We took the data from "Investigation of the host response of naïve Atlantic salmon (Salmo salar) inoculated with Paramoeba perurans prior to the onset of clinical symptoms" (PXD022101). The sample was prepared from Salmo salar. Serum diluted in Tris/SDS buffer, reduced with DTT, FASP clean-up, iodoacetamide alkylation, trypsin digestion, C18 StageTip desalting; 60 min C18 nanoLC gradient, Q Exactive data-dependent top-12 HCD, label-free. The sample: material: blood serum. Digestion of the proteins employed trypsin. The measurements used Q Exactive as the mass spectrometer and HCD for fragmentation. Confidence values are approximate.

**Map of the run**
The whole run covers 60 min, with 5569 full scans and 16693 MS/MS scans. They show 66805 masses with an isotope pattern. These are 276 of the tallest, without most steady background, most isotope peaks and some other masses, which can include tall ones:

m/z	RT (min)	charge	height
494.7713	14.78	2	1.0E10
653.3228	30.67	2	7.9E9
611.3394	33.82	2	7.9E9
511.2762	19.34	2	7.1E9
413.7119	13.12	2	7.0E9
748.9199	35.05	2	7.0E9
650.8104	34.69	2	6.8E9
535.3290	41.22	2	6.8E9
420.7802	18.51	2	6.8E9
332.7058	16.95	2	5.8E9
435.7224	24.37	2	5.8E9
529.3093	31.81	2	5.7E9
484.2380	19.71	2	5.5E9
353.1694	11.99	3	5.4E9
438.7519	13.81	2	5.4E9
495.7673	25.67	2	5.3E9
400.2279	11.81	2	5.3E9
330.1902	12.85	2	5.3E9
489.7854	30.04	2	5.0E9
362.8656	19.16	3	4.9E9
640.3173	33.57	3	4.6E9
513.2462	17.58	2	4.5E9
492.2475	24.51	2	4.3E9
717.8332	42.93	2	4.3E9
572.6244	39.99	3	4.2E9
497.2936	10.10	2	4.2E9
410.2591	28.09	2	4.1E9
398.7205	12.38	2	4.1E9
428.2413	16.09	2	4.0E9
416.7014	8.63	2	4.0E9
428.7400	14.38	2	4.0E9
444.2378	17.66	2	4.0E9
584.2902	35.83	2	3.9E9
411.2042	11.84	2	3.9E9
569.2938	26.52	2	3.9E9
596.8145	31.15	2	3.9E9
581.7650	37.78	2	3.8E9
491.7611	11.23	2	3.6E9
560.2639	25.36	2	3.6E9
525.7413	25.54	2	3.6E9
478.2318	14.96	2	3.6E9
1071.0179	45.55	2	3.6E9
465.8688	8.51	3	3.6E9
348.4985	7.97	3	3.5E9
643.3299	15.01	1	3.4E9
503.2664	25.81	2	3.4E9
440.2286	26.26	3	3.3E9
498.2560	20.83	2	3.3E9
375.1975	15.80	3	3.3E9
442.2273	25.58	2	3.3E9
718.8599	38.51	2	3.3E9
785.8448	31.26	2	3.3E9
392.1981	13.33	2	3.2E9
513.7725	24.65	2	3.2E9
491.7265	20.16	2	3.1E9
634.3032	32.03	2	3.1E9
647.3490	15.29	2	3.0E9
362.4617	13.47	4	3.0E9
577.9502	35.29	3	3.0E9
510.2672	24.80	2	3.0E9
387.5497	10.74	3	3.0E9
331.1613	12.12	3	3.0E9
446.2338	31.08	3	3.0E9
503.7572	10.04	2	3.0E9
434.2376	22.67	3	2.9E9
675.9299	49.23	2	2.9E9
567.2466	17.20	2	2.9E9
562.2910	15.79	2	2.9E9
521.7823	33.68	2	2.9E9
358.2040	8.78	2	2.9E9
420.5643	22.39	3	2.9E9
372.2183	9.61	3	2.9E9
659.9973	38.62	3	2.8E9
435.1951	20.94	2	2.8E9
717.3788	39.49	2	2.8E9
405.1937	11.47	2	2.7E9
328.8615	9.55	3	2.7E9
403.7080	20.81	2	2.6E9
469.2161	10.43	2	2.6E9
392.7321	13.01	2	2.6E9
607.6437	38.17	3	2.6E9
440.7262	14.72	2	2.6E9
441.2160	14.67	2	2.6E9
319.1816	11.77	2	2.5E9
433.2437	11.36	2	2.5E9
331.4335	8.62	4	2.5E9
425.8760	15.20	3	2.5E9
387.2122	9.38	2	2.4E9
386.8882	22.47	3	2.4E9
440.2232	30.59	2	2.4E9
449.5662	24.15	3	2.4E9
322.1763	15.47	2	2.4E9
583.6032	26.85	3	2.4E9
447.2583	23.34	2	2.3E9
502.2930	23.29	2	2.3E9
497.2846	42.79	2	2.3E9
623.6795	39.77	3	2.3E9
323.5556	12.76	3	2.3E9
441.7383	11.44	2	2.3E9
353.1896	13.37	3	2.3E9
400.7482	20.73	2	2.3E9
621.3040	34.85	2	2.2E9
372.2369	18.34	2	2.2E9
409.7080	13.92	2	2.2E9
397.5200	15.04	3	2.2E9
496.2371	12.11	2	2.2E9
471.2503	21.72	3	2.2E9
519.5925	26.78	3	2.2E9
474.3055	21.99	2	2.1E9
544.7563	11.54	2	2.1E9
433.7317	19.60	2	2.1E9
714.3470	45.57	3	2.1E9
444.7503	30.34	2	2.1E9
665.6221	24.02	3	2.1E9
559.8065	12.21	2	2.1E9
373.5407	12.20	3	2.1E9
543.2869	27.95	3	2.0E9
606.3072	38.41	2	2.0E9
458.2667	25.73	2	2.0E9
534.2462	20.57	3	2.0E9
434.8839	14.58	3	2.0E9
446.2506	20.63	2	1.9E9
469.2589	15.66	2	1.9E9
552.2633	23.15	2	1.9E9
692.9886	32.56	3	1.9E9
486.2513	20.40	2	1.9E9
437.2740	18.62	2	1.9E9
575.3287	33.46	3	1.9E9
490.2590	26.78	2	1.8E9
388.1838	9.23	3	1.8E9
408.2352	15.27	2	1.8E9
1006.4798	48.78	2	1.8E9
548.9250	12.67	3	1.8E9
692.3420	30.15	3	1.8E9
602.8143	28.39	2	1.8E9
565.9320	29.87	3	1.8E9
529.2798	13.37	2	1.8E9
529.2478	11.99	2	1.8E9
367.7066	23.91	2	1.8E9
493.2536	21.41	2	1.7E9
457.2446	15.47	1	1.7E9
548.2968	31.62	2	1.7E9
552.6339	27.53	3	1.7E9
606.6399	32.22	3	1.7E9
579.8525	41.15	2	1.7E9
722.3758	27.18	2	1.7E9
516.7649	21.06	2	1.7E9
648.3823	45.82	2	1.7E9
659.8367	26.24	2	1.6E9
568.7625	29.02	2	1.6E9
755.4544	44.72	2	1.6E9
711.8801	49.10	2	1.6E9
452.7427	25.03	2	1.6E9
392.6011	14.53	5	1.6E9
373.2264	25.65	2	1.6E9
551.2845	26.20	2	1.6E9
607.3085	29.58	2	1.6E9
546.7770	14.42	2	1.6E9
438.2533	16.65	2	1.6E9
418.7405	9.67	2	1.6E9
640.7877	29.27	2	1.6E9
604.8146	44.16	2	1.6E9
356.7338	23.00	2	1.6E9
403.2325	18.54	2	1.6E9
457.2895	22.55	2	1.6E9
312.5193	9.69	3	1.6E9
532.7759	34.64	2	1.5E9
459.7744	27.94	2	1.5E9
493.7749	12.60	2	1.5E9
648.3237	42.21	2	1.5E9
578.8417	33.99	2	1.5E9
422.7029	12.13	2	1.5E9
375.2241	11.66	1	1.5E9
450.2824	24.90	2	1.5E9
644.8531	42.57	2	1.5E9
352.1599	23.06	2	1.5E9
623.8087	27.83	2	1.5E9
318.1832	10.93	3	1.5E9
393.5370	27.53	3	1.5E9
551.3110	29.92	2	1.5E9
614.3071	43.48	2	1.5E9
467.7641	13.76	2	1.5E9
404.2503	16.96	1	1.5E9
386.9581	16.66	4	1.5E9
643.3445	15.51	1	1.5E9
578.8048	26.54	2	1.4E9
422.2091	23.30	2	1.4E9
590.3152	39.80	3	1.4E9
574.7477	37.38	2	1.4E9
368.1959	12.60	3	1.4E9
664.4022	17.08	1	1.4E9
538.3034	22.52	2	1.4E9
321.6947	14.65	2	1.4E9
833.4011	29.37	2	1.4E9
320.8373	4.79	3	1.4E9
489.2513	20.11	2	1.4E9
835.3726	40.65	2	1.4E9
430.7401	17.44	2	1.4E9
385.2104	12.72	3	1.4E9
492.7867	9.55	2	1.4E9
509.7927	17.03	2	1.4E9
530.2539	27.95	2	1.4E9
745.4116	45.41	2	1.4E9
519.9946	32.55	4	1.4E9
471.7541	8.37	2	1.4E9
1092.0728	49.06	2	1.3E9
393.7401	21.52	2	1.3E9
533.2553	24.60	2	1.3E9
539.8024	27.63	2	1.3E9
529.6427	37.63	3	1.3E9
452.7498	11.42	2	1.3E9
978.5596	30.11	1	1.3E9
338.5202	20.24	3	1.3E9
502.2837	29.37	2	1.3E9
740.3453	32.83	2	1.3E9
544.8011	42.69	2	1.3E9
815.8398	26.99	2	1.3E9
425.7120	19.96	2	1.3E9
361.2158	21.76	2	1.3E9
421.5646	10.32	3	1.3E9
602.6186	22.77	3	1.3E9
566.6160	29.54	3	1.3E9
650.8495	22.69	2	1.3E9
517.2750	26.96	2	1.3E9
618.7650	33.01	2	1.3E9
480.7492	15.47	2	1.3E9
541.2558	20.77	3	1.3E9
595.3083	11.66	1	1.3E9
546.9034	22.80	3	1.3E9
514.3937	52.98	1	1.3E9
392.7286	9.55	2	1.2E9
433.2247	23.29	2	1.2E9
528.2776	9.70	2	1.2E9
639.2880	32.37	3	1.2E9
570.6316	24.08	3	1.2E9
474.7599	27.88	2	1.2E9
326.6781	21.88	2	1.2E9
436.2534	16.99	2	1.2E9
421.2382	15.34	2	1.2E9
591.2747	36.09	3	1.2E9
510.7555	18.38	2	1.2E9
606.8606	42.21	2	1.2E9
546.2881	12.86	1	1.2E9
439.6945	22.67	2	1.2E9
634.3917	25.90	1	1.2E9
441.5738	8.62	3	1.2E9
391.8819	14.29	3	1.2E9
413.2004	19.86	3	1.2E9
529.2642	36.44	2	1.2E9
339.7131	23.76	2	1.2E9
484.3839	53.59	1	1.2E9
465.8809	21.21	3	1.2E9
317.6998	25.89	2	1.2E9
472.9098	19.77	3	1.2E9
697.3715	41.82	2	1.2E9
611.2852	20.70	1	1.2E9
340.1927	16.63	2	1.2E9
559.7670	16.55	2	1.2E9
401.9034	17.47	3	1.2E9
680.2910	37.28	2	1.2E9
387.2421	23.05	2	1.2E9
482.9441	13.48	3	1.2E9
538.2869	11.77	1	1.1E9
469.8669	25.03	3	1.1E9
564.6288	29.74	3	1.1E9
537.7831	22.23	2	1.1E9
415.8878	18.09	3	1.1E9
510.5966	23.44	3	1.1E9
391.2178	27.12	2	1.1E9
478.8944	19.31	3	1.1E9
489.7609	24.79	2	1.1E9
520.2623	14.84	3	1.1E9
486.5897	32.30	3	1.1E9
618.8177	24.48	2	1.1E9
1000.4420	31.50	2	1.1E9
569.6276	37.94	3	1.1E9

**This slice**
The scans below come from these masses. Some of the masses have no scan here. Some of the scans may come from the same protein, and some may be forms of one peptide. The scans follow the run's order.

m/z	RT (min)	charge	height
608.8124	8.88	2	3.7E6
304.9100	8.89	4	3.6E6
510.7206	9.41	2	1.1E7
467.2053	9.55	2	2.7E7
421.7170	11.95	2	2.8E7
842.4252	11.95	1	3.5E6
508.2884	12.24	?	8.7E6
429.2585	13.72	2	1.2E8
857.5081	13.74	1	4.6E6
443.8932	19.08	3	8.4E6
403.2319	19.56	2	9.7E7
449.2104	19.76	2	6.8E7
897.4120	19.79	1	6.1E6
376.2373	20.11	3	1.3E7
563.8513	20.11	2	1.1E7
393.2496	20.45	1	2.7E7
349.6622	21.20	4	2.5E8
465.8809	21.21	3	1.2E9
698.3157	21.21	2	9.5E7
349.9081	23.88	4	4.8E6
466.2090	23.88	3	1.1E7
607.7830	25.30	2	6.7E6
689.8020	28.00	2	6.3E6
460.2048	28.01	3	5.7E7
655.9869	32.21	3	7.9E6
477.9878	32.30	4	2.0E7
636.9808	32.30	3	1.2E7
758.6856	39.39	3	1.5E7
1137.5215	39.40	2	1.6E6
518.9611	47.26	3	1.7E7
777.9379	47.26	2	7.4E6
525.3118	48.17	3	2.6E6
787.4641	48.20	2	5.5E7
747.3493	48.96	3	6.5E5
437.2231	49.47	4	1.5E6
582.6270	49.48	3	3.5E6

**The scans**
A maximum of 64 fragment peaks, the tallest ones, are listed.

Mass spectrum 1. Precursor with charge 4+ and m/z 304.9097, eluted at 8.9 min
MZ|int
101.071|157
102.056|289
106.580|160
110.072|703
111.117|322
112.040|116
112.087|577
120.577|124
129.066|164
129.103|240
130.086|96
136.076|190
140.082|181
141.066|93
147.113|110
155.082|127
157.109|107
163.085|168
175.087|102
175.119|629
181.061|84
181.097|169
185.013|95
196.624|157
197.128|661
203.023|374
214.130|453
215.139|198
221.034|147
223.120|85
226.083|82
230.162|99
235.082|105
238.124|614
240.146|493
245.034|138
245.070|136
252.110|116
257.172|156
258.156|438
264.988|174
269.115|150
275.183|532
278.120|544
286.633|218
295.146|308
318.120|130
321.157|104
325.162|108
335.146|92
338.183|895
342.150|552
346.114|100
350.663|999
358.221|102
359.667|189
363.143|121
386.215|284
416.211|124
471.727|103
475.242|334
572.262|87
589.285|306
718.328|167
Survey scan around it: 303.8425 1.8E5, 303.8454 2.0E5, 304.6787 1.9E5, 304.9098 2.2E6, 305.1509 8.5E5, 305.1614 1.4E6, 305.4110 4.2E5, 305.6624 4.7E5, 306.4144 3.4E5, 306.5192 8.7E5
Peak labels: y_1 = 175.119; y_2 = 338.183; y_3 = 475.242; y_3++ = 238.124; y_4 = 589.285; y_4++ = 295.146; y_5 = 718.328; y_5++ = 359.667; y_6++ = 416.211; b_2 = 258.156; b_3 = 386.215; y_1-H2O = 157.109; y_2-NH3 = 321.157; y_4-NH3 = 572.262; y_4-NH3++ = 286.633; y_5-H2O++ = 350.663; y_7-NH3++ = 471.727; b_2-H2O = 240.146; b_2-H2O++ = 120.577; a_2 = 230.162; a_3 = 358.221; internal NH = 252.110; Imm-Q = 101.071; Imm-E = 102.056; Imm-H = 110.072; Imm-R-NH3 = 112.087; Imm-Y = 136.076
Best hit: RTQLENHYR (firm)
Protein: Venom factor isoform X1 (LOC106592053, A0ABM3DZ83)

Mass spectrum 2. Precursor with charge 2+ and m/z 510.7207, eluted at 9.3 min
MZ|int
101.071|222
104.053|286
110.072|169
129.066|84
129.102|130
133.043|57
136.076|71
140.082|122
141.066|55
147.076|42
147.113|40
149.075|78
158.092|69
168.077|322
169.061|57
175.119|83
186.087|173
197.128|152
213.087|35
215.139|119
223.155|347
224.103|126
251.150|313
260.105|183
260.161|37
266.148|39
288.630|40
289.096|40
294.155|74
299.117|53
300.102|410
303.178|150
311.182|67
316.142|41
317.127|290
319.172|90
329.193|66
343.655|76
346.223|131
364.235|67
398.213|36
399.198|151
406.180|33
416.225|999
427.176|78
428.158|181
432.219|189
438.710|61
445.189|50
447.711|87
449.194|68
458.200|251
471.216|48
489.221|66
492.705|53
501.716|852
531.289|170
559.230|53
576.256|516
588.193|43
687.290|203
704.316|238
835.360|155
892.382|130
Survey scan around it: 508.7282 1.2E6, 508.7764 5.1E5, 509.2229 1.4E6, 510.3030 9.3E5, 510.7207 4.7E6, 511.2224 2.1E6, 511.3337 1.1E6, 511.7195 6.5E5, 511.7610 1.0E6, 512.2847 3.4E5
Peak labels: y_3 = 319.172; y_4 = 416.225; y_5 = 576.256; y_5++ = 288.630; y_6 = 704.316; y_7 = 835.360; y_8 = 892.382; b_2 = 186.087; b_3 = 317.127; b_4 = 445.189; b_8++ = 458.200; y_4-H2O = 398.213; y_4-NH3 = 399.198; y_5-NH3 = 559.230; y_6-NH3 = 687.290; y_6-H2O++ = 343.655; b_2-H2O = 168.077; b_2-NH3 = 169.061; b_3-H2O = 299.117; b_3-NH3 = 300.102; b_4-H2O = 427.176; b_4-NH3 = 428.158; b_5-NH3 = 588.193; b_8-H2O++ = 449.194; a_1 = 101.071; a_2 = 158.092; precursor-H2O++ = 501.716; internal MQ = 260.105; internal QC(+57.02) = 289.096; internal PGR = 311.182; internal C(+57.02)PGR = 471.216; Imm-M = 104.053; Imm-C(cam) = 133.043
Best hit: QGMQC(+57.02)PGRS (firm)
Protein: Venom factor isoform X1 (LOC106592053, A0ABM3DZ83)

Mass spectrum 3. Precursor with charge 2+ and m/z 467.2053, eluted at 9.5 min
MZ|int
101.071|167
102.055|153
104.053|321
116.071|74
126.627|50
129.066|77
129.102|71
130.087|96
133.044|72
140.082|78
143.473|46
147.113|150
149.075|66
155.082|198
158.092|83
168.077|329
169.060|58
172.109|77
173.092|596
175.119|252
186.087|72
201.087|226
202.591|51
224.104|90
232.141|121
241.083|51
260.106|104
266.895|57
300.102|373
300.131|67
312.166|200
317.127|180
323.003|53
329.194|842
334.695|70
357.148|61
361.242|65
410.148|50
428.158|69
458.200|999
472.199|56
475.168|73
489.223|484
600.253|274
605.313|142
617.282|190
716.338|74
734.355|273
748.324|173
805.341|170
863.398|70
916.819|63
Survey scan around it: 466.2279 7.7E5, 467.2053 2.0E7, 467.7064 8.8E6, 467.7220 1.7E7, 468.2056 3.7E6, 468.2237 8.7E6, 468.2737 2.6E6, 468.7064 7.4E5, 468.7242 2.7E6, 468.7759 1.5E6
Compared with scan 2, the neutral mass is about 87.03 Da lighter. The peaks in common include scan 2's b_2 and b_3. Shifted by that mass: that scan's y_3 to 232.141 (y_2 here), y_4 to 329.194 (y_3 here), y_5 to 489.223 (y_4 here), y_6 to 617.282 (y_5 here), y_7 to 748.324 (y_6 here).
Peak labels: y_1 = 175.119; y_2 = 232.141; y_3 = 329.194; y_4 = 489.223; y_5 = 617.282; y_6 = 748.324; y_7 = 805.341; b_2 = 186.087; b_3 = 317.127; y_3-NH3 = 312.166; y_4-NH3 = 472.199; y_5-NH3 = 600.253; b_2-H2O = 168.077; b_2-NH3 = 169.060; b_3-NH3 = 300.102; b_4-NH3 = 428.158; a_1 = 101.071; a_2 = 158.092; precursor-H2O++ = 458.200; internal PG = 155.082; internal MQ = 260.106; Imm-M = 104.053; Imm-C(cam) = 133.044
Best hit: QGMQC(+57.02)PGR (firm)
Protein: Venom factor isoform X1 (LOC106592053, A0ABM3DZ83)

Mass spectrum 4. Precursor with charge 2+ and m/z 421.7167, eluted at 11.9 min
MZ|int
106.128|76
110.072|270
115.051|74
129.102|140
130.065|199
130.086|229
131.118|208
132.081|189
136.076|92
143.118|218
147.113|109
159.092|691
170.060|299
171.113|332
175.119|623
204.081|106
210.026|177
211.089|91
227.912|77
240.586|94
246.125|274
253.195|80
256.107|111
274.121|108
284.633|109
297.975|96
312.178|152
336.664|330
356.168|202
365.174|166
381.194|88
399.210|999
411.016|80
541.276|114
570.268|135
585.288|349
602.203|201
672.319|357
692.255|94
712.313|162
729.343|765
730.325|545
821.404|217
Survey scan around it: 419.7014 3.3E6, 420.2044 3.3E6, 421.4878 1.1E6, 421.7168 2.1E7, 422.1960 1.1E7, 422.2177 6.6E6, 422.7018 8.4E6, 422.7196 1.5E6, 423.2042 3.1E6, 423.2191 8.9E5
Peak labels: y_1 = 175.119; y_2 = 312.178; y_3 = 399.210; y_4 = 585.288; y_5 = 672.319; y_5++ = 336.664; y_6 = 729.343; y_6++ = 365.174; b_2 = 171.113; y_4-NH3++ = 284.633; y_6-NH3 = 712.313; y_6-H2O++ = 356.168; a_2 = 143.118; internal SW-CO = 246.125; internal SW-H2O = 256.107; internal SW = 274.121; Imm-H = 110.072; Imm-W = 159.092
Best hit: LGSWSHR (firm)
Protein: Venom factor isoform X1 (LOC106592053, A0ABM3DZ83)

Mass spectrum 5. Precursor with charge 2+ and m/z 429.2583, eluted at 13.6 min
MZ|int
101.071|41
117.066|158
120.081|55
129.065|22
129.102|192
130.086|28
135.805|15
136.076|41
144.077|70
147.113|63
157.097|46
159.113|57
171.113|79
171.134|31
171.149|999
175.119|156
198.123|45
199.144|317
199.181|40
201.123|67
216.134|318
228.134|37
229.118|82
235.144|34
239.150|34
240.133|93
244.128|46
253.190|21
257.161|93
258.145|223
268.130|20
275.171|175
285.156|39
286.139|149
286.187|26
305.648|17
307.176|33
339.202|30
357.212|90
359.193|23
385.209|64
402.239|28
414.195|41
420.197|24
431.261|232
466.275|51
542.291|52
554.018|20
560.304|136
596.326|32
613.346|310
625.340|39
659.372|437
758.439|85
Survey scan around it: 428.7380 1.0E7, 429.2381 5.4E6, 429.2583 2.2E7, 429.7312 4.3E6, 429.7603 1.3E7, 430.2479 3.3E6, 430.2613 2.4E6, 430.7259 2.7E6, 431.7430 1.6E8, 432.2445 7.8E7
Peak labels: y_1 = 147.113; y_2 = 275.171; y_4 = 431.261; y_4++ = 216.134; y_5 = 560.304; y_6 = 659.372; y_7 = 758.439; b_2 = 199.144; y_1-H2O = 129.102; y_1-NH3 = 130.086; y_2-H2O = 257.161; y_2-NH3 = 258.145; y_3-NH3 = 357.212; y_5-H2O = 542.291; a_2 = 171.149; internal GV = 157.097; internal VE-CO = 201.123; internal VQ = 228.134; internal VE = 229.118; internal VEG-H2O = 268.130; internal GVQ = 285.156; internal VEG = 286.139; internal VVEG = 385.209; internal EGVQ = 414.195; Imm-Q = 101.071
Best hit: VVVEGVQK (firm)
Protein: Venom factor isoform X1 (LOC106592053, A0ABM3DZ83)

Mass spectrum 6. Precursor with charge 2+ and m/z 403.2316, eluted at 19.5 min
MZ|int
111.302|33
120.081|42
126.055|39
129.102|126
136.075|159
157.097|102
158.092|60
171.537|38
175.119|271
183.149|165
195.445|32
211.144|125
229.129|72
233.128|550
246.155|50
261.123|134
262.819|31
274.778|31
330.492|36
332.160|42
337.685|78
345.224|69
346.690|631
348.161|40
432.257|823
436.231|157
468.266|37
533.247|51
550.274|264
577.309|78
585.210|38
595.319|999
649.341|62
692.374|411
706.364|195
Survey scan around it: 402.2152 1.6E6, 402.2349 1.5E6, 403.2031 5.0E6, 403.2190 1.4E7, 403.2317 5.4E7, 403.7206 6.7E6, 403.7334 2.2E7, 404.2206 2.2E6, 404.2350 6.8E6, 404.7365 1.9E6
Peak labels: y_1 = 175.119; y_2 = 246.155; y_3 = 345.224; y_4 = 432.257; y_5 = 595.319; y_6 = 692.374; y_6++ = 346.690; b_2 = 211.144; y_1-NH3 = 158.092; y_2-NH3 = 229.129; y_5-H2O = 577.309; y_6-H2O++ = 337.685; a_2 = 183.149; internal PY-CO = 233.128; internal PY = 261.123; Imm-Y = 136.075
Best hit: LPYSVAR (firm)
Protein: Venom factor isoform X1 (LOC106592053, A0ABM3DZ83)
Further peaks fit a co-eluting peptide: VGVNGFGR, charge 2, m/z 403.22; its peaks: b_2 = 157.097; y_4 = 436.231; y_5 = 550.274; y_6 = 649.341; y_7 = 706.364

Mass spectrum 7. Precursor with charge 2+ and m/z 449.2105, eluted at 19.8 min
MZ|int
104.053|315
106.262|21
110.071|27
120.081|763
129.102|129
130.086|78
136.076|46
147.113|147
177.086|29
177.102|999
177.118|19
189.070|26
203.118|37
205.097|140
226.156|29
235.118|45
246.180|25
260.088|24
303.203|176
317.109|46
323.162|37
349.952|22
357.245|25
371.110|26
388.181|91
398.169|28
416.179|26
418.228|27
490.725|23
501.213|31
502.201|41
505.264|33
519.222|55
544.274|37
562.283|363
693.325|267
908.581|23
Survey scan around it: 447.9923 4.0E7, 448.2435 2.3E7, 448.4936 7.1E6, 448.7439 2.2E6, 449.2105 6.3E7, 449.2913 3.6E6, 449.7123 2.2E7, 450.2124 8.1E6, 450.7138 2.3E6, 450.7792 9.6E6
Peak labels: y_1 = 147.113; y_2 = 246.180; y_3 = 303.203; y_4 = 418.228; y_5 = 505.264; y_6 = 562.283; y_7 = 693.325; b_2 = 205.097; y_1-H2O = 129.102; y_1-NH3 = 130.086; y_6-H2O = 544.274; a_2 = 177.102; internal MG = 189.070; internal GSD = 260.088; internal GSDG = 317.109; Imm-M = 104.053; Imm-F = 120.081
Best hit: GFMGSDGVK (firm)
Protein: Venom factor isoform X1 (LOC106592053, A0ABM3DZ83)

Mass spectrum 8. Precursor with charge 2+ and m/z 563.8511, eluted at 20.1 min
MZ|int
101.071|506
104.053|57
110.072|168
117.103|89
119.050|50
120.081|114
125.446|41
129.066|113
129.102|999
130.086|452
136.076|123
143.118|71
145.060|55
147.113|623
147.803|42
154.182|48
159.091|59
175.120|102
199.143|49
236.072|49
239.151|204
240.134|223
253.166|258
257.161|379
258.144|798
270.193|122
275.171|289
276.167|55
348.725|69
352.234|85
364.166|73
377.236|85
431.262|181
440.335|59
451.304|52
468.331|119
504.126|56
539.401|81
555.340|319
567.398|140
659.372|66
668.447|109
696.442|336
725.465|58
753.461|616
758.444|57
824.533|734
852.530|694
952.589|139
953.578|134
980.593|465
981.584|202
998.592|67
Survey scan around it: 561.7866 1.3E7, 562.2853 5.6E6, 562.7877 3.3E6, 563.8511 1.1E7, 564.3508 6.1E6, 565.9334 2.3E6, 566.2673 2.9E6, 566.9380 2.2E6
Compared with scan 5, the neutral mass is about 269.19 Da heavier. Shared peaks include that scan's y_1, y_2, y_4, y_6 and y_7. Shifted by that mass: scan 5's b_2 to 468.331 (b_4 here).
Peak labels: y_1 = 147.113; y_2 = 275.171; y_4 = 431.262; y_6 = 659.372; y_7 = 758.444; b_2 = 270.193; b_4 = 468.331; b_5 = 567.398; b_6 = 696.442; b_6++ = 348.725; b_7 = 753.461; b_7++ = 377.236; b_8 = 852.530; b_9 = 980.593; y_1-H2O = 129.102; y_1-NH3 = 130.086; y_2-H2O = 257.161; y_2-NH3 = 258.144; b_2-NH3 = 253.166; b_3-NH3 = 352.234; b_4-NH3 = 451.304; a_4 = 440.335; a_5 = 539.401; a_6 = 668.447; a_7 = 725.465; a_8 = 824.533; a_9 = 952.589; precursor-NH3++ = 555.340; internal VV = 199.143; Imm-Q = 101.071
Best hit: LRVVVEGVQK (firm)
Protein: Venom factor isoform X1 (LOC106592053, A0ABM3DZ83)

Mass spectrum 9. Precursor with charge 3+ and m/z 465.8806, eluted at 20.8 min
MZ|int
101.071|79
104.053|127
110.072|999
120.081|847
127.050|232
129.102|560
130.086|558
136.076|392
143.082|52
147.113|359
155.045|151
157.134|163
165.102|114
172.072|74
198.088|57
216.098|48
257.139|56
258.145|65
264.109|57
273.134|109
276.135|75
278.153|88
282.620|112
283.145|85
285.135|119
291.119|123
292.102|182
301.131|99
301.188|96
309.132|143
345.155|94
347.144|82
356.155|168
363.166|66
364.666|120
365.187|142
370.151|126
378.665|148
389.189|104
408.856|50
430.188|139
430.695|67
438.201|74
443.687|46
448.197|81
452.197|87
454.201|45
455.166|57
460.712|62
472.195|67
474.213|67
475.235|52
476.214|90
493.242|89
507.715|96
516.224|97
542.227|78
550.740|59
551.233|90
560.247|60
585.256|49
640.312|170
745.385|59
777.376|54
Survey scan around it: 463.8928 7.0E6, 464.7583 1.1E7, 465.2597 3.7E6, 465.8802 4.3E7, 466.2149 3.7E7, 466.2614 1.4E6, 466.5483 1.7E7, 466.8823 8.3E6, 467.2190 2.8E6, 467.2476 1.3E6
Peak labels: y_1 = 147.113; y_2 = 278.153; y_3 = 365.187; y_4 = 493.242; y_5 = 640.312; y_6 = 777.376; y_6++ = 389.189; y_9+++ = 408.856; b_2 = 172.072; b_3 = 309.132; b_4 = 472.195; b_6++ = 378.665; b_7++ = 452.197; b_8++ = 516.224; y_1-H2O = 129.102; y_1-NH3 = 130.086; y_4-H2O = 475.235; y_4-NH3 = 476.214; y_7-NH3++ = 454.201; b_2-NH3 = 155.045; b_3-H2O = 291.119; b_3-NH3 = 292.102; b_4-NH3 = 455.166; b_5-H2O++ = 301.131; b_6-NH3++ = 370.151; b_7-NH3++ = 443.687; b_8-NH3++ = 507.715; b_9-H2O++ = 550.740; b_9-NH3++ = 551.233; internal QS-H2O = 198.088; internal QS = 216.098; internal FH-CO = 257.139; internal FQ = 276.135; internal FH = 285.135; internal FQS-H2O = 345.155; internal FQS = 363.166; internal HYF = 448.197; internal HYFH = 585.256; Imm-Q = 101.071; Imm-M = 104.053; Imm-H = 110.072; Imm-F = 120.081; Imm-Y = 136.076
Best hit: GNHYFHFQSMK (firm)
Protein: Hemopexin (hpxa, A0A1S3PQV6)

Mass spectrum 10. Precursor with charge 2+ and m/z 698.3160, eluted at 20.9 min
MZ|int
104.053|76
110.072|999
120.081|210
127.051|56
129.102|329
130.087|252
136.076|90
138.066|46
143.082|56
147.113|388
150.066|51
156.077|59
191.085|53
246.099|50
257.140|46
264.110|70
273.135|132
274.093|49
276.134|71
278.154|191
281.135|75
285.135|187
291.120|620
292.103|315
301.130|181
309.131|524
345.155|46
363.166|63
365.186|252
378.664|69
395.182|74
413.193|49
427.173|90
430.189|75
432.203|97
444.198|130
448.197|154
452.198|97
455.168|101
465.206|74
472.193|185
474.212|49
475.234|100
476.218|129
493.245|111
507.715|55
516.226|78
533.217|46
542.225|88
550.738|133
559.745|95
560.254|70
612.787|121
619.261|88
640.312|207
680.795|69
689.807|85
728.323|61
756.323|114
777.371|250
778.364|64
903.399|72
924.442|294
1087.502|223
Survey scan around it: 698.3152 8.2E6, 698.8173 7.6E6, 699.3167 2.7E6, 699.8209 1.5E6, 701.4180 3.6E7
Same neutral mass as scan 9, at another charge and at about the same time. Shared peaks include scan 9's b_7++, b_8++, y_1, y_2, y_3, y_4, y_5 and y_6.
Peak labels: y_1 = 147.113; y_2 = 278.154; y_3 = 365.186; y_4 = 493.245; y_5 = 640.312; y_6 = 777.371; y_7 = 924.442; y_8 = 1087.502; y_9++ = 612.787; b_3 = 309.131; b_4 = 472.193; b_5 = 619.261; b_6 = 756.323; b_6++ = 378.664; b_7 = 903.399; b_7++ = 452.198; b_8++ = 516.226; b_9++ = 559.745; y_1-H2O = 129.102; y_1-NH3 = 130.087; y_4-H2O = 475.234; y_4-NH3 = 476.218; b_3-H2O = 291.120; b_3-NH3 = 292.103; b_4-NH3 = 455.168; b_5-H2O++ = 301.130; b_8-NH3++ = 507.715; b_9-H2O++ = 550.738; a_3 = 281.135; a_4 = 444.198; a_6 = 728.323; precursor-NH3++ = 689.807; internal FH-CO = 257.140; internal FQ = 276.134; internal FH = 285.135; internal FQS-H2O = 345.155; internal FQS = 363.166; internal HFQ = 413.193; internal FHF = 432.203; internal HYF = 448.197; Imm-M = 104.053; Imm-H = 110.072; Imm-F = 120.081; Imm-Y = 136.076
Best hit: GNHYFHFQSMK (firm)
Protein: Hemopexin (hpxa, A0A1S3PQV6)

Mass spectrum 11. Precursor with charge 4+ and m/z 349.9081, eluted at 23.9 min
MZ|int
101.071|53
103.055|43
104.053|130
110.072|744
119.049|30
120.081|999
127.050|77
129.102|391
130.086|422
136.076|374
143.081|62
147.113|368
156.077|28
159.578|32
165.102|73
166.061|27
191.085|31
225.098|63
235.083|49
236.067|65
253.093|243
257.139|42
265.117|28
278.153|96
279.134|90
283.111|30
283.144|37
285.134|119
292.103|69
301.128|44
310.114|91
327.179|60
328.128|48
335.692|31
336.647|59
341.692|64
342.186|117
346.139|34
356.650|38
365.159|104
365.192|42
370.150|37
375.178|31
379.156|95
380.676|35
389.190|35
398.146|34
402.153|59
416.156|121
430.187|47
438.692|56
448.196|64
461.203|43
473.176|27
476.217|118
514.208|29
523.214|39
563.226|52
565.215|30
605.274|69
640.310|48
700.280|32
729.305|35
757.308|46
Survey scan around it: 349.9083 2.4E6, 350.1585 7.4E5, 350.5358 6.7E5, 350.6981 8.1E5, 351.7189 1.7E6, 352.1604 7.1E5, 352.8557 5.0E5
Compared with scan 9, the neutral mass is about 0.98 Da heavier. Recurring here: that scan's y_1, y_2, y_5 and y_6++. Shifted by that mass, divided by the ion's charge: scan 9's b_3 to 310.114, b_4 to 473.176, b_6++ to 379.156.
Peak labels: y_1 = 147.113; y_2 = 278.153; y_5 = 640.310; y_6++ = 389.190; b_3 = 310.114; b_4 = 473.176; b_6 = 757.308; b_6++ = 379.156; y_1-H2O = 129.102; y_1-NH3 = 130.086; y_4-NH3 = 476.217; y_6-NH3++ = 380.676; b_3-H2O = 292.103; b_6-H2O++ = 370.150; a_6 = 729.305; internal N(+0.98)H-CO = 225.098; internal N(+0.98)H = 253.093; internal FH-CO = 257.139; internal FH = 285.134; internal HY = 301.128; internal N(+0.98)HY = 416.156; internal HYF = 448.196; internal N(+0.98)HYF = 563.226; Imm-Q = 101.071; Imm-M = 104.053; Imm-H = 110.072; Imm-F = 120.081; Imm-Y = 136.076
Best hit: GN(+0.98)HYFHFQSMK (good)
Protein: Hemopexin (hpxa, A0A1S3PQV6)

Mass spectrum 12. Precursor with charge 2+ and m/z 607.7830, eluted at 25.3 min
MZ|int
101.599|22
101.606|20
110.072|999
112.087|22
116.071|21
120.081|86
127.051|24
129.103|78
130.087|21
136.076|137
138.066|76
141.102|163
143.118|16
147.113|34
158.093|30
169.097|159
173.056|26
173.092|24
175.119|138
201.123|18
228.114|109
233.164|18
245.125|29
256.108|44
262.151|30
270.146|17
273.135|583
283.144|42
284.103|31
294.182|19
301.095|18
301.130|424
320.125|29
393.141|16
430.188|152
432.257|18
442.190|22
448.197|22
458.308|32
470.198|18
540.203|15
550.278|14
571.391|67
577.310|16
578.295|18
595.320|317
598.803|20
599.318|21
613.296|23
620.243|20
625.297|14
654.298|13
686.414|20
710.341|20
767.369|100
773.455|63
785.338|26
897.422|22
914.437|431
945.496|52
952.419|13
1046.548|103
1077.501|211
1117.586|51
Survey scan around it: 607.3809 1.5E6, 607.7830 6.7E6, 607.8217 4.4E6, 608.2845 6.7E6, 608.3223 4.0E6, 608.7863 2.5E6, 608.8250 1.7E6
Peak labels: y_1 = 175.119; y_2 = 262.151; y_4 = 432.257; y_5 = 595.320; y_6 = 710.341; y_7 = 767.369; y_8 = 914.437; y_9 = 1077.501; b_2 = 301.130; b_3 = 448.197; b_5 = 620.243; y_1-NH3 = 158.093; y_2-NH3 = 245.125; y_5-H2O = 577.310; y_5-NH3 = 578.295; b_3-H2O = 430.188; a_2 = 273.135; internal GD = 173.056; internal IS = 201.123; internal FGD = 320.125; internal GDYG = 393.141; Imm-H = 110.072; Imm-R-NH3 = 112.087; Imm-F = 120.081; Imm-Y = 136.076
Best hit: HYFGDYGISR (firm)
Protein: Venom factor isoform X1 (LOC106592053, A0ABM3DZ83)

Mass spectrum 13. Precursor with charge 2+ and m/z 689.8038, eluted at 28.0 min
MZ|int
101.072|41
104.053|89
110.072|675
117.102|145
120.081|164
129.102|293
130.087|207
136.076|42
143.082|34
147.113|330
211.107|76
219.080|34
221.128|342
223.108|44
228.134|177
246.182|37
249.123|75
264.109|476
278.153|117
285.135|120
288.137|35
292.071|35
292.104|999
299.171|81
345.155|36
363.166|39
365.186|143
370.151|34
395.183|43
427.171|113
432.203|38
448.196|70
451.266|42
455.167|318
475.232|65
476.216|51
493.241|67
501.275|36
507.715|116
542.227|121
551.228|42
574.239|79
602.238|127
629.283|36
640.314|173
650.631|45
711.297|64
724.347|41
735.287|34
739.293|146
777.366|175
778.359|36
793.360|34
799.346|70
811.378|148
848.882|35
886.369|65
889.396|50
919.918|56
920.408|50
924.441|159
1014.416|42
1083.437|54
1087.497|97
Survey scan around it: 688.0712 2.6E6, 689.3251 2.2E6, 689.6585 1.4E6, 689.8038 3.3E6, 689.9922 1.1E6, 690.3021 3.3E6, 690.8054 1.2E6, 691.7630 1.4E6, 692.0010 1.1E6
Relative to scan 10, this peptide measures about 17.02 Da lighter. The peaks in common include that scan's y_1, y_2, y_3, y_4, y_5, y_6, y_7 and y_8. Moved by the same mass, divided by the ion's charge: scan 10's b_3 to 292.104, b_4 to 455.167, b_5 to 602.238, b_6 to 739.293, b_6++ to 370.151.
Peak labels: y_1 = 147.113; y_2 = 278.153; y_3 = 365.186; y_4 = 493.241; y_5 = 640.314; y_6 = 777.366; y_7 = 924.441; y_8 = 1087.497; b_3 = 292.104; b_4 = 455.167; b_5 = 602.238; b_6 = 739.293; b_6++ = 370.151; b_7 = 886.369; b_8 = 1014.416; b_8++ = 507.715; b_9++ = 551.228; y_1-H2O = 129.102; y_1-NH3 = 130.087; y_4-H2O = 475.232; y_4-NH3 = 476.216; b_9-H2O = 1083.437; b_9-H2O++ = 542.227; a_3 = 264.109; a_4 = 427.171; a_5 = 574.239; a_6 = 711.297; internal SM = 219.080; internal FH = 285.135; internal FQS-H2O = 345.155; internal FQS = 363.166; internal FHF = 432.203; internal HYF = 448.196; Imm-Q = 101.072; Imm-M = 104.053; Imm-H = 110.072; Imm-F = 120.081; Imm-Y = 136.076
Best hit: GN(-17.03)HYFHFQSMK (fair)
Protein: Hemopexin (hpxa, A0A1S3PQV6), if the peptide is right

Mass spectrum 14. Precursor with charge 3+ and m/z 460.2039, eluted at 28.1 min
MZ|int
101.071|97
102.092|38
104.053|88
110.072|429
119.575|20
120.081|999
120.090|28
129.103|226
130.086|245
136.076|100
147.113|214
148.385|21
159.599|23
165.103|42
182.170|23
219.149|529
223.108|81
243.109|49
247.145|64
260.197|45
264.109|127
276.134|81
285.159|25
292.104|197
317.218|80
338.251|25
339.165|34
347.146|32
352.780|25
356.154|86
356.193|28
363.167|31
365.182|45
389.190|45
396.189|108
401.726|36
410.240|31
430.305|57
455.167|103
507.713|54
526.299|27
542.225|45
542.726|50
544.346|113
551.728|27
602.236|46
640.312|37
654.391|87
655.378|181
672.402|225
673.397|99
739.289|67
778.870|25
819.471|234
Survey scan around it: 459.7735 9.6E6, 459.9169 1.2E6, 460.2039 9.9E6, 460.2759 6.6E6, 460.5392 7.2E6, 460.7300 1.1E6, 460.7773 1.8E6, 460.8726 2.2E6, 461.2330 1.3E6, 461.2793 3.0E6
Against scan 10, the neutral mass is about 17.03 Da lighter. Recurring here: that scan's y_1, y_3 and y_5. Shifted by that mass, divided by the ion's charge: that scan's b_3 to 292.104, b_4 to 455.167, b_5 to 602.236, b_6 to 739.289, b_8++ to 507.713.
Peak labels: y_1 = 147.113; y_3 = 365.182; y_5 = 640.312; y_6++ = 389.190; b_3 = 292.104; b_4 = 455.167; b_5 = 602.236; b_6 = 739.289; b_8++ = 507.713; y_1-H2O = 129.103; y_1-NH3 = 130.086; b_9-H2O++ = 542.225; b_9-NH3++ = 542.726; a_3 = 264.109; internal FQ = 276.134; internal FQS = 363.167; Imm-Q = 101.071; Imm-M = 104.053; Imm-H = 110.072; Imm-F = 120.081; Imm-Y = 136.076
Best hit: GN(-17.03)HYFHFQSMK (fair)
Protein: Hemopexin (hpxa, A0A1S3PQV6), if the peptide is right

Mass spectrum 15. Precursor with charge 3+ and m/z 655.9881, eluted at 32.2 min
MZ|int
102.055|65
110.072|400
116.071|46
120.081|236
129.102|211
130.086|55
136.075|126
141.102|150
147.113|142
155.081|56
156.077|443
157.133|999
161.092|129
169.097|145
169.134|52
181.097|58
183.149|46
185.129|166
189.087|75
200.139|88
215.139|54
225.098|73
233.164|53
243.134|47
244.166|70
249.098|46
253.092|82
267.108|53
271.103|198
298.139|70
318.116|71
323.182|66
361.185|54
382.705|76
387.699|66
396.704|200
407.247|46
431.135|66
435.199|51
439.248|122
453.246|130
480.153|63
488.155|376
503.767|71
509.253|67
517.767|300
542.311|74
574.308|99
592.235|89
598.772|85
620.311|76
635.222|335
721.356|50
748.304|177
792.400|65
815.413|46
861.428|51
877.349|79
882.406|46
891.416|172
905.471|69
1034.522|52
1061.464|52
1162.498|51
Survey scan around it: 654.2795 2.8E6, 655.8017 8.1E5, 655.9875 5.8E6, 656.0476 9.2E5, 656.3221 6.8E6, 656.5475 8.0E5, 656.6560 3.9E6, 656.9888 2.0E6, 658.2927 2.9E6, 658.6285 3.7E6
Peak labels: y_1 = 156.077; y_2 = 271.103; y_3 = 431.135; y_4 = 488.155; y_5 = 635.222; y_5++ = 318.116; y_6 = 748.304; y_7 = 877.349; y_9 = 1061.464; y_15++ = 891.416; b_2 = 185.129; b_8 = 905.471; b_8++ = 453.246; y_2-H2O = 253.092; y_15-H2O++ = 882.406; a_2 = 157.133; internal PA-CO = 141.102; internal PA = 169.097; internal LE-CO = 215.139; internal LE = 243.134; internal EH-H2O = 249.098; internal EH = 267.108; internal PAE = 298.139; internal HK(+57.02) = 323.182; internal PAEH = 435.199; internal FGC(+57.02)D = 480.153; internal PAEHK(+57.02) = 620.311; Imm-E = 102.055; Imm-H = 110.072; Imm-F = 120.081
Best hit: AIPAEHK(+57.02)TALELFGC(+57.02)DH (tentative); AIPAEH(+57.02)KTALELFGC(+57.02)DH (speculative)
Protein: Hemopexin (hpxa, A0A1S3PQV6), if the peptide is right

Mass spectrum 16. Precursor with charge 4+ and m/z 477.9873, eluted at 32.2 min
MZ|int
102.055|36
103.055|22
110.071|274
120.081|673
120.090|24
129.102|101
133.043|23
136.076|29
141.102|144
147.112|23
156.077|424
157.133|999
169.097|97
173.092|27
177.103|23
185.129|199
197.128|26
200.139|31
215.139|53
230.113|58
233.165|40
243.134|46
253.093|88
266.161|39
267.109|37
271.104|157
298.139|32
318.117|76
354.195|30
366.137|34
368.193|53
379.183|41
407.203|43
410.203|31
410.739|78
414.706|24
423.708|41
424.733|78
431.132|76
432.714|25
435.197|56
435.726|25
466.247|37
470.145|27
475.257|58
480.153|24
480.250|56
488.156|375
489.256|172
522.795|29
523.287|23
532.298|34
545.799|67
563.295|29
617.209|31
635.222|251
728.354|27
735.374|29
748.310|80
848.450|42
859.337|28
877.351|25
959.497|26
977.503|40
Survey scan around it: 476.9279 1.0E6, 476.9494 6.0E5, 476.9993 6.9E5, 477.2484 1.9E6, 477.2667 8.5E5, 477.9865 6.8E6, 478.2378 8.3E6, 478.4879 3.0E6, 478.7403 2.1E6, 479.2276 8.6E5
Peak labels: y_1 = 156.077; y_2 = 271.104; y_3 = 431.132; y_4 = 488.156; y_5 = 635.222; y_5++ = 318.117; y_6 = 748.310; y_7 = 877.351; b_2 = 185.129; b_8++ = 424.733; y_2-H2O = 253.093; y_4-H2O = 470.145; y_5-H2O = 617.209; y_7-H2O = 859.337; a_2 = 157.133; internal PA-CO = 141.102; internal PA = 169.097; internal TA = 173.092; internal LE-CO = 215.139; internal LE = 243.134; internal HK = 266.161; internal EH = 267.109; internal PAE = 298.139; internal PAEH = 435.197; internal FGC(+57.02)D = 480.153; internal PAEHK = 563.295; Imm-E = 102.055; Imm-H = 110.071; Imm-F = 120.081; Imm-C(cam) = 133.043
Best hit: AIPAEHKTALELFGC(+57.02)DH (firm)
Protein: Hemopexin (hpxa, A0A1S3PQV6)

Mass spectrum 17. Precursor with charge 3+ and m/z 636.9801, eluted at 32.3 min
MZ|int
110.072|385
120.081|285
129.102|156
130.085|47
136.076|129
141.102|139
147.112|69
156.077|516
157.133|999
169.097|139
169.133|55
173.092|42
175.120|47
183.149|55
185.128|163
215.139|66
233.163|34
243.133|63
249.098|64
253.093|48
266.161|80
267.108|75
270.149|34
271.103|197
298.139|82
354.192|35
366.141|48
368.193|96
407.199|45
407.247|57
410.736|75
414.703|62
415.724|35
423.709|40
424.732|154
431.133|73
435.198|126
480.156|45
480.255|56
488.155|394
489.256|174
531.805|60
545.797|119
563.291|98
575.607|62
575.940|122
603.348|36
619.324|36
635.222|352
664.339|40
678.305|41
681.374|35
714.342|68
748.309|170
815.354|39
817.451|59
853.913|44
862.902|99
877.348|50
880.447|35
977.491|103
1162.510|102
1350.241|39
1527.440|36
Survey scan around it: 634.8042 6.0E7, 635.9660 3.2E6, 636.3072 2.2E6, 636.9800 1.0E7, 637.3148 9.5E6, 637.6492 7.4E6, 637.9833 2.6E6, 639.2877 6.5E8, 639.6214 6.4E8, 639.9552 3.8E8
The same neutral mass as scan 16, at another charge and at about the same time. Recurring here: scan 16's b_8++, y_1, y_2, y_3, y_4, y_5, y_6 and y_7.
Peak labels: y_1 = 156.077; y_2 = 271.103; y_3 = 431.133; y_4 = 488.155; y_5 = 635.222; y_6 = 748.309; y_7 = 877.348; y_10 = 1162.510; y_12++ = 714.342; y_15++ = 862.902; y_15+++ = 575.607; b_2 = 185.128; b_6 = 619.324; b_8++ = 424.732; y_2-H2O = 253.093; b_8-H2O++ = 415.724; a_2 = 157.133; internal PA-CO = 141.102; internal PA = 169.097; internal TA = 173.092; internal LE-CO = 215.139; internal LE = 243.133; internal EH-H2O = 249.098; internal HK = 266.161; internal EH = 267.108; internal PAE = 298.139; internal PAEH = 435.198; internal FGC(+57.02)D = 480.156; internal PAEHK = 563.291; internal PAEHKT = 664.339; Imm-H = 110.072; Imm-F = 120.081; y_15+++ isotope = 575.940
Best hit: AIPAEHKTALELFGC(+57.02)DH (firm)
Protein: Hemopexin (hpxa, A0A1S3PQV6)

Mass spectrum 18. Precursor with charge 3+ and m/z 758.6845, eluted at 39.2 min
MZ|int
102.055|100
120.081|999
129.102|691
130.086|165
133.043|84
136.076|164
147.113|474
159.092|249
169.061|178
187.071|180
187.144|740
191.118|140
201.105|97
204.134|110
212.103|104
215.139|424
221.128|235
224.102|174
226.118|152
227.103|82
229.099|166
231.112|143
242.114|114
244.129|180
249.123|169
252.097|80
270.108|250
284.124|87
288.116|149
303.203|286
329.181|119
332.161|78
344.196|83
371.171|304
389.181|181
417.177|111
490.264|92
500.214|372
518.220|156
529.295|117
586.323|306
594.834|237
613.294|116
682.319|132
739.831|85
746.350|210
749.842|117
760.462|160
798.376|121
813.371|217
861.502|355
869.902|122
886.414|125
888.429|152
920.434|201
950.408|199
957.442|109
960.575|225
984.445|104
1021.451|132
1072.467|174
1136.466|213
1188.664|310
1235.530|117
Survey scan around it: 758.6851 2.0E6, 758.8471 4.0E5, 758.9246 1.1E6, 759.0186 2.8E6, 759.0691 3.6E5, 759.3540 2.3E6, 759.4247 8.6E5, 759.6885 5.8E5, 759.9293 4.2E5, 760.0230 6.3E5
Peak labels: y_1 = 147.113; y_3 = 303.203; y_5 = 529.295; y_6 = 586.323; y_7 = 746.350; y_9 = 950.408; y_10 = 1021.451; y_11 = 1136.466; y_12 = 1235.530; y_13++ = 682.319; y_14++ = 739.831; y_15++ = 813.371; y_16++ = 869.902; y_17++ = 920.434; b_2 = 187.071; b_3 = 288.116; y_1-H2O = 129.102; y_1-NH3 = 130.086; y_10-CH4SO = 957.442; y_11-CH4SO = 1072.467; y_17-CH4SO++ = 888.429; b_2-H2O = 169.061; b_3-H2O = 270.108; b_4-H2O = 417.177; b_5-H2O = 518.220; a_1 = 102.055; internal GPE = 284.124; internal FDKV = 490.264; Imm-F = 120.081; Imm-C(cam) = 133.043
Best hit: EGTFTLFDKVDAGM(+15.99)C(+57.02)GPEGVK (firm)
Protein: Hemopexin (hpxa, A0A1S3PQV6)

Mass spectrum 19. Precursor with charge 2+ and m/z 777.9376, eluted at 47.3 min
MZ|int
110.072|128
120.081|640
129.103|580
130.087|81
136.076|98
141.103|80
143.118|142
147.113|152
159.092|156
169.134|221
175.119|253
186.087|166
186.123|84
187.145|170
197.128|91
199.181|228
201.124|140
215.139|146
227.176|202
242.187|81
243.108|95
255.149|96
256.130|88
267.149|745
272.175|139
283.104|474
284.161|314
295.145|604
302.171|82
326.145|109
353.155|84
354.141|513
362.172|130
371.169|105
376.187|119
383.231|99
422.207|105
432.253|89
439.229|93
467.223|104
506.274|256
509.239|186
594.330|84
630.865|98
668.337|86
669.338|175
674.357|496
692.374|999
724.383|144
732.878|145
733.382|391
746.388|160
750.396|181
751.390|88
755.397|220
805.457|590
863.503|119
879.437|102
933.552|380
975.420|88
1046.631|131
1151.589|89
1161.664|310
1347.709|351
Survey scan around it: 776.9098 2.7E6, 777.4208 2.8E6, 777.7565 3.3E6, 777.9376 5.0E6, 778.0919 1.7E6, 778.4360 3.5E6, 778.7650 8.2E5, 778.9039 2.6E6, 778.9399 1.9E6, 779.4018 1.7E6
Against scan 6, the neutral mass is about 749.41 Da heavier. Recurring here: that scan's y_1, y_4 and y_6.
Peak labels: y_1 = 175.119; y_4 = 432.253; y_6 = 692.374; y_7 = 805.457; y_8 = 933.552; y_9 = 1046.631; y_10 = 1161.664; y_11++ = 630.865; b_2 = 295.145; b_4 = 509.239; b_7 = 863.503; y_6-H2O = 674.357; a_2 = 267.149; internal LK = 242.187; internal FVD = 362.172; Imm-F = 120.081; Imm-Y = 136.076
Best hit: FFVDLKLPYSVAR (firm)
Protein: Venom factor isoform X1 (LOC106592053, A0ABM3DZ83)

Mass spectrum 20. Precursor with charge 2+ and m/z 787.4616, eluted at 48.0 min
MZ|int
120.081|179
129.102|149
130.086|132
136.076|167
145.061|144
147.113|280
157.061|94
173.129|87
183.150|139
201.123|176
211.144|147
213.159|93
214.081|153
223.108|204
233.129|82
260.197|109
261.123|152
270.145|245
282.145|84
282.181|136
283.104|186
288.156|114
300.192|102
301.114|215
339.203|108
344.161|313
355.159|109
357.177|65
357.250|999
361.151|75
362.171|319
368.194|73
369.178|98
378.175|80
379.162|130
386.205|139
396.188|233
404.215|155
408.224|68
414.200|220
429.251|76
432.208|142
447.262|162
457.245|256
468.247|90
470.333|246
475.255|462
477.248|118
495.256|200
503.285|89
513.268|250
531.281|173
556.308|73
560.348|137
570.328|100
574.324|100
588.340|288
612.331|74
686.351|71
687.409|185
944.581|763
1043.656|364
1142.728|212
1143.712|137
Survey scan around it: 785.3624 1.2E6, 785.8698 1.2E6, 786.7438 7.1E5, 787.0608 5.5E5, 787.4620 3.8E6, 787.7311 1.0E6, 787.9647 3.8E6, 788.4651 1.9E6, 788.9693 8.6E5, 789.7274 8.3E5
Peak labels: y_1 = 147.113; y_2 = 260.197; y_3 = 357.250; y_4 = 470.333; y_8 = 944.581; y_9 = 1043.656; y_10 = 1142.728; b_2 = 145.061; b_5 = 432.208; b_6 = 531.281; y_1-H2O = 129.102; y_1-NH3 = 130.086; b_3-H2O = 214.081; b_4-H2O = 301.114; b_5-H2O = 414.200; b_6-H2O = 513.268; b_7-H2O = 612.331; a_5 = 404.215; a_6 = 503.285; internal SL-CO = 173.129; internal IP-CO = 183.150; internal SL = 201.123; internal IP = 211.144; internal LV = 213.159; internal PY-CO = 233.129; internal PY = 261.123; internal SSL-H2O = 270.145; internal SLV-H2O = 282.181; internal SSL = 288.156; internal SLV = 300.192; internal PYT-H2O = 344.161; internal PYT = 362.171; internal PYTI = 475.255; internal PYTII = 588.340; Imm-Y = 136.076
Best hit: GSSSLVVPYTIIPLK (firm)
Protein: Venom factor isoform X1 (LOC106592053, A0ABM3DZ83)

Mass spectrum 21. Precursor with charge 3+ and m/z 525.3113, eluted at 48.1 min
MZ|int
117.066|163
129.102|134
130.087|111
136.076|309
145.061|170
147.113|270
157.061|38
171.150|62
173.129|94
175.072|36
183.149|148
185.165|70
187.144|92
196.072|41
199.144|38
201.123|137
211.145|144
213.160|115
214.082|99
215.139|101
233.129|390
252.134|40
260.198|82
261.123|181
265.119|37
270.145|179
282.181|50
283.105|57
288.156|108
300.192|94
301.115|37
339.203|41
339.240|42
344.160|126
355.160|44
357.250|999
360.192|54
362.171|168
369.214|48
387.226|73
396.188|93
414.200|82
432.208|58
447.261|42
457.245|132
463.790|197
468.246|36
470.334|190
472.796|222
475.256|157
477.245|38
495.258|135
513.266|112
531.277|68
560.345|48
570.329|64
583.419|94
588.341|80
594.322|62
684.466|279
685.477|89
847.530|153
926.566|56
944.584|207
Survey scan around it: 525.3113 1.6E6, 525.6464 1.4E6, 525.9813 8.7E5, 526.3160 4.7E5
The same neutral mass as scan 20, in a different charge state and at about the same time. Shared peaks include scan 20's b_2, b_5, b_6, y_1, y_2, y_3, y_4 and y_8.
Peak labels: y_1 = 147.113; y_2 = 260.198; y_3 = 357.250; y_4 = 470.334; y_5 = 583.419; y_6 = 684.466; y_7 = 847.530; y_8 = 944.584; y_8++ = 472.796; b_2 = 145.061; b_5 = 432.208; b_6 = 531.277; y_1-H2O = 129.102; y_1-NH3 = 130.087; y_3-H2O = 339.240; y_8-H2O = 926.566; y_8-H2O++ = 463.790; b_3-H2O = 214.082; b_4-H2O = 301.115; b_5-H2O = 414.200; b_6-H2O = 513.266; a_2 = 117.066; internal SS-H2O = 157.061; internal VV-CO = 171.150; internal SL-CO = 173.129; internal SS = 175.072; internal IP-CO = 183.149; internal LV-CO = 185.165; internal TI-CO = 187.144; internal VV = 199.144; internal SL = 201.123; internal IP = 211.145; internal LV = 213.160; internal TI = 215.139; internal PY-CO = 233.129; internal PY = 261.123; internal YT = 265.119; internal SSL-H2O = 270.145; internal SLV-H2O = 282.181; internal SSL = 288.156; internal SLV = 300.192; internal PYT-H2O = 344.160; internal VPY = 360.192; internal PYT = 362.171; internal SSLV = 387.226; internal PYTI = 475.256; internal PYTII = 588.341; Imm-Y = 136.076
Best hit: GSSSLVVPYTIIPLK (firm)
Protein: Venom factor isoform X1 (LOC106592053, A0ABM3DZ83)

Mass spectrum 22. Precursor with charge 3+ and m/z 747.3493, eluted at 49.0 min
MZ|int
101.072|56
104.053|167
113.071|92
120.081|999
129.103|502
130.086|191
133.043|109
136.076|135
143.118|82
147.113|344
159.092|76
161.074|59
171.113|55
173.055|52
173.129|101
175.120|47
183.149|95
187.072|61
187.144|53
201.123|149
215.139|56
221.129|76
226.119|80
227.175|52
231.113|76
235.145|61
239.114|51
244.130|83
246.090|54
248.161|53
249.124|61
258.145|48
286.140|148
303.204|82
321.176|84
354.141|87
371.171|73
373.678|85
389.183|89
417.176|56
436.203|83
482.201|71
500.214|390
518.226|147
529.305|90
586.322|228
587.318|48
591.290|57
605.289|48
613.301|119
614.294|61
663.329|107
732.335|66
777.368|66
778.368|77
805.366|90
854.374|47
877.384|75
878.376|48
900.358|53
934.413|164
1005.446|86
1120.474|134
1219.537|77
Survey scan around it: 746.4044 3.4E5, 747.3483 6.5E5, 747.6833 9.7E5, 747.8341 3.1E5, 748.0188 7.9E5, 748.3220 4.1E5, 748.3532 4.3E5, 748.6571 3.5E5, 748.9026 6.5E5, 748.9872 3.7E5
Compared with scan 18, the neutral mass is about 34.01 Da lighter. Shared peaks include scan 18's b_2, y_1, y_3, y_5 and y_6.
Peak labels: y_1 = 147.113; y_3 = 303.204; y_5 = 529.305; y_6 = 586.322; y_7++ = 373.678; y_8 = 877.384; y_9 = 934.413; y_10 = 1005.446; y_11 = 1120.474; y_12 = 1219.537; y_15++ = 805.366; b_2 = 187.072; b_5 = 518.226; b_7 = 778.368; y_1-H2O = 129.103; y_1-NH3 = 130.086; b_4-H2O = 417.176; b_5-H2O = 500.214; b_6-H2O = 613.301; internal TF-CO = 221.129; internal FT(-18.01) = 231.113; internal DK = 244.130; internal TF = 249.124; internal VDA = 286.140; internal GTFT(-18.01) = 389.183; Imm-M = 104.053; Imm-F = 120.081; Imm-C(cam) = 133.043
Best hit: EGTFT(-18.01)LFDKVDAGMC(+57.02)GPEGVK (tentative); EGT(-18.01)FTLFDKVDAGMC(+57.02)GPEGVK (speculative)
Protein: Hemopexin (hpxa, A0A1S3PQV6)

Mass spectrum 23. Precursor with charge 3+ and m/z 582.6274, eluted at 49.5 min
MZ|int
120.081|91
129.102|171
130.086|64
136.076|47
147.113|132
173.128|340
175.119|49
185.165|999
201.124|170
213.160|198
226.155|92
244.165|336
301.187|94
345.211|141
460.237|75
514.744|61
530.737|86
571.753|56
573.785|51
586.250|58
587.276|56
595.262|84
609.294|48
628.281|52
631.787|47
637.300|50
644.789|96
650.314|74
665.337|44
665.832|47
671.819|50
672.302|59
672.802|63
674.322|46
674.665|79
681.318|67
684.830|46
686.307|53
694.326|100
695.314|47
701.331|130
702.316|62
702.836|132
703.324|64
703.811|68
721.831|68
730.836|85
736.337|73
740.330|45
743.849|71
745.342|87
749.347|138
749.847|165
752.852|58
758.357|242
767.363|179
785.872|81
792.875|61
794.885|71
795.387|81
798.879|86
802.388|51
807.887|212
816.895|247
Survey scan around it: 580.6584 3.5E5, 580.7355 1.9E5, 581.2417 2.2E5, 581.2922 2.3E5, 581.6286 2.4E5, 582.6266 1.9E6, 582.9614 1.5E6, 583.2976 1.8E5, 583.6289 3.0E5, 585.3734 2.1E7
Peak labels: y_1 = 147.113; y_2 = 244.165; y_3 = 345.211; y_6 = 758.357; y_12++ = 702.836; y_13++ = 767.363; y_14++ = 816.895; b_2 = 213.160; y_1-H2O = 129.102; y_1-NH3 = 130.086; y_2-H2O = 226.155; y_6-H2O = 740.330; y_11-H2O++ = 650.314; y_12-NH3++ = 694.326; y_14-H2O++ = 807.887; a_2 = 185.165; internal LS-CO = 173.128; internal LS = 201.124; Imm-F = 120.081; Imm-Y = 136.076
Best hit: IVESPYVLSFIDTPK with a potassium ion in place of a proton (+37.956 Da) (unlocalised) (good)
Protein: Venom factor isoform X1 (LOC106592053, A0ABM3DZ83)

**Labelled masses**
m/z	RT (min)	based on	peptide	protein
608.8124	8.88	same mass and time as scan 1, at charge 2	RTQLENHYR	Venom factor isoform X1 (A0ABM3DZ83)
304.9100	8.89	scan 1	RTQLENHYR	Venom factor isoform X1 (A0ABM3DZ83)
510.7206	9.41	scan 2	QGMQC(+57.02)PGRS	Venom factor isoform X1 (A0ABM3DZ83)
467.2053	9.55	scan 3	QGMQC(+57.02)PGR	Venom factor isoform X1 (A0ABM3DZ83)
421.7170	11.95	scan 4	LGSWSHR	Venom factor isoform X1 (A0ABM3DZ83)
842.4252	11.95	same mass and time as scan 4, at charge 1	LGSWSHR	Venom factor isoform X1 (A0ABM3DZ83)
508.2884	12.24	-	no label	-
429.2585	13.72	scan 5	VVVEGVQK	Venom factor isoform X1 (A0ABM3DZ83)
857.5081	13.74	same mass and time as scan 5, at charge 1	VVVEGVQK	Venom factor isoform X1 (A0ABM3DZ83)
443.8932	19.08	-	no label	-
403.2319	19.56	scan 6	LPYSVAR	Venom factor isoform X1 (A0ABM3DZ83)
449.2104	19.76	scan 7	GFMGSDGVK	Venom factor isoform X1 (A0ABM3DZ83)
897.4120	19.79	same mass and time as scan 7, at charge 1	GFMGSDGVK	Venom factor isoform X1 (A0ABM3DZ83)
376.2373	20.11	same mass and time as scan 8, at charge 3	LRVVVEGVQK	Venom factor isoform X1 (A0ABM3DZ83)
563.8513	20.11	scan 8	LRVVVEGVQK	Venom factor isoform X1 (A0ABM3DZ83)
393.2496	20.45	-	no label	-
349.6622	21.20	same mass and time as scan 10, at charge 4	GNHYFHFQSMK	hpxa
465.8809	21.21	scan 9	GNHYFHFQSMK	hpxa
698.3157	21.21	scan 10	GNHYFHFQSMK	hpxa
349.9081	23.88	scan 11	GN(+0.98)HYFHFQSMK	hpxa
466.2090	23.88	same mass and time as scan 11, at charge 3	GN(+0.98)HYFHFQSMK	hpxa
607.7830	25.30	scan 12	HYFGDYGISR	Venom factor isoform X1 (A0ABM3DZ83)
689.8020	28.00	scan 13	GN(-17.03)HYFHFQSMK (uncertain)	hpxa, if the peptide is right
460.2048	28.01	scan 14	GN(-17.03)HYFHFQSMK (uncertain)	hpxa, if the peptide is right
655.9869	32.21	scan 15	AIPAEHK(+57.02)TALELFGC(+57.02)DH (only a guess)	hpxa, if the peptide is right
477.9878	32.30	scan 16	AIPAEHKTALELFGC(+57.02)DH	hpxa
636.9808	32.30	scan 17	AIPAEHKTALELFGC(+57.02)DH	hpxa
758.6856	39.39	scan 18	EGTFTLFDKVDAGM(+15.99)C(+57.02)GPEGVK	hpxa
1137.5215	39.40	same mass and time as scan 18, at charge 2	EGTFTLFDKVDAGM(+15.99)C(+57.02)GPEGVK	hpxa
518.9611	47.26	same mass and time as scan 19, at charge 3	FFVDLKLPYSVAR	Venom factor isoform X1 (A0ABM3DZ83)
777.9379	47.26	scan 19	FFVDLKLPYSVAR	Venom factor isoform X1 (A0ABM3DZ83)
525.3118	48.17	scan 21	GSSSLVVPYTIIPLK	Venom factor isoform X1 (A0ABM3DZ83)
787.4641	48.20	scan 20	GSSSLVVPYTIIPLK	Venom factor isoform X1 (A0ABM3DZ83)
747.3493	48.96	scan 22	EGTFT(-18.01)LFDKVDAGMC(+57.02)GPEGVK (site uncertain)	hpxa
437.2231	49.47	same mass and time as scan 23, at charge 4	IVESPYVLSFIDTPK with a potassium ion in place of a proton (+37.956 Da); the site is not settled	Venom factor isoform X1 (A0ABM3DZ83)
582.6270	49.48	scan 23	IVESPYVLSFIDTPK and a potassium ion in place of a proton (+37.956 Da), position not fixed by the fragments	Venom factor isoform X1 (A0ABM3DZ83)

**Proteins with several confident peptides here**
- Scans 1, 2, 3, 4, 5, 6, 7, 8, 12, 19, 20, 21 and 23: 12 peptides of Venom factor isoform X1 (LOC106592053, A0ABM3DZ83). These scans cover residues 33-39, 387-401, 695-703, 715-723, 810-819, 933-945, 992-1006, 1020-1028 and 1031-1040 of its 1774 residues.
- Scans 9, 10, 11, 16, 17, 18 and 22: 3 peptides of Hemopexin (hpxa, A0A1S3PQV6). These scans cover residues 391-411, 415-425 and 432-448 of its 448 residues. Scans 13, 14 and 15 may belong here too.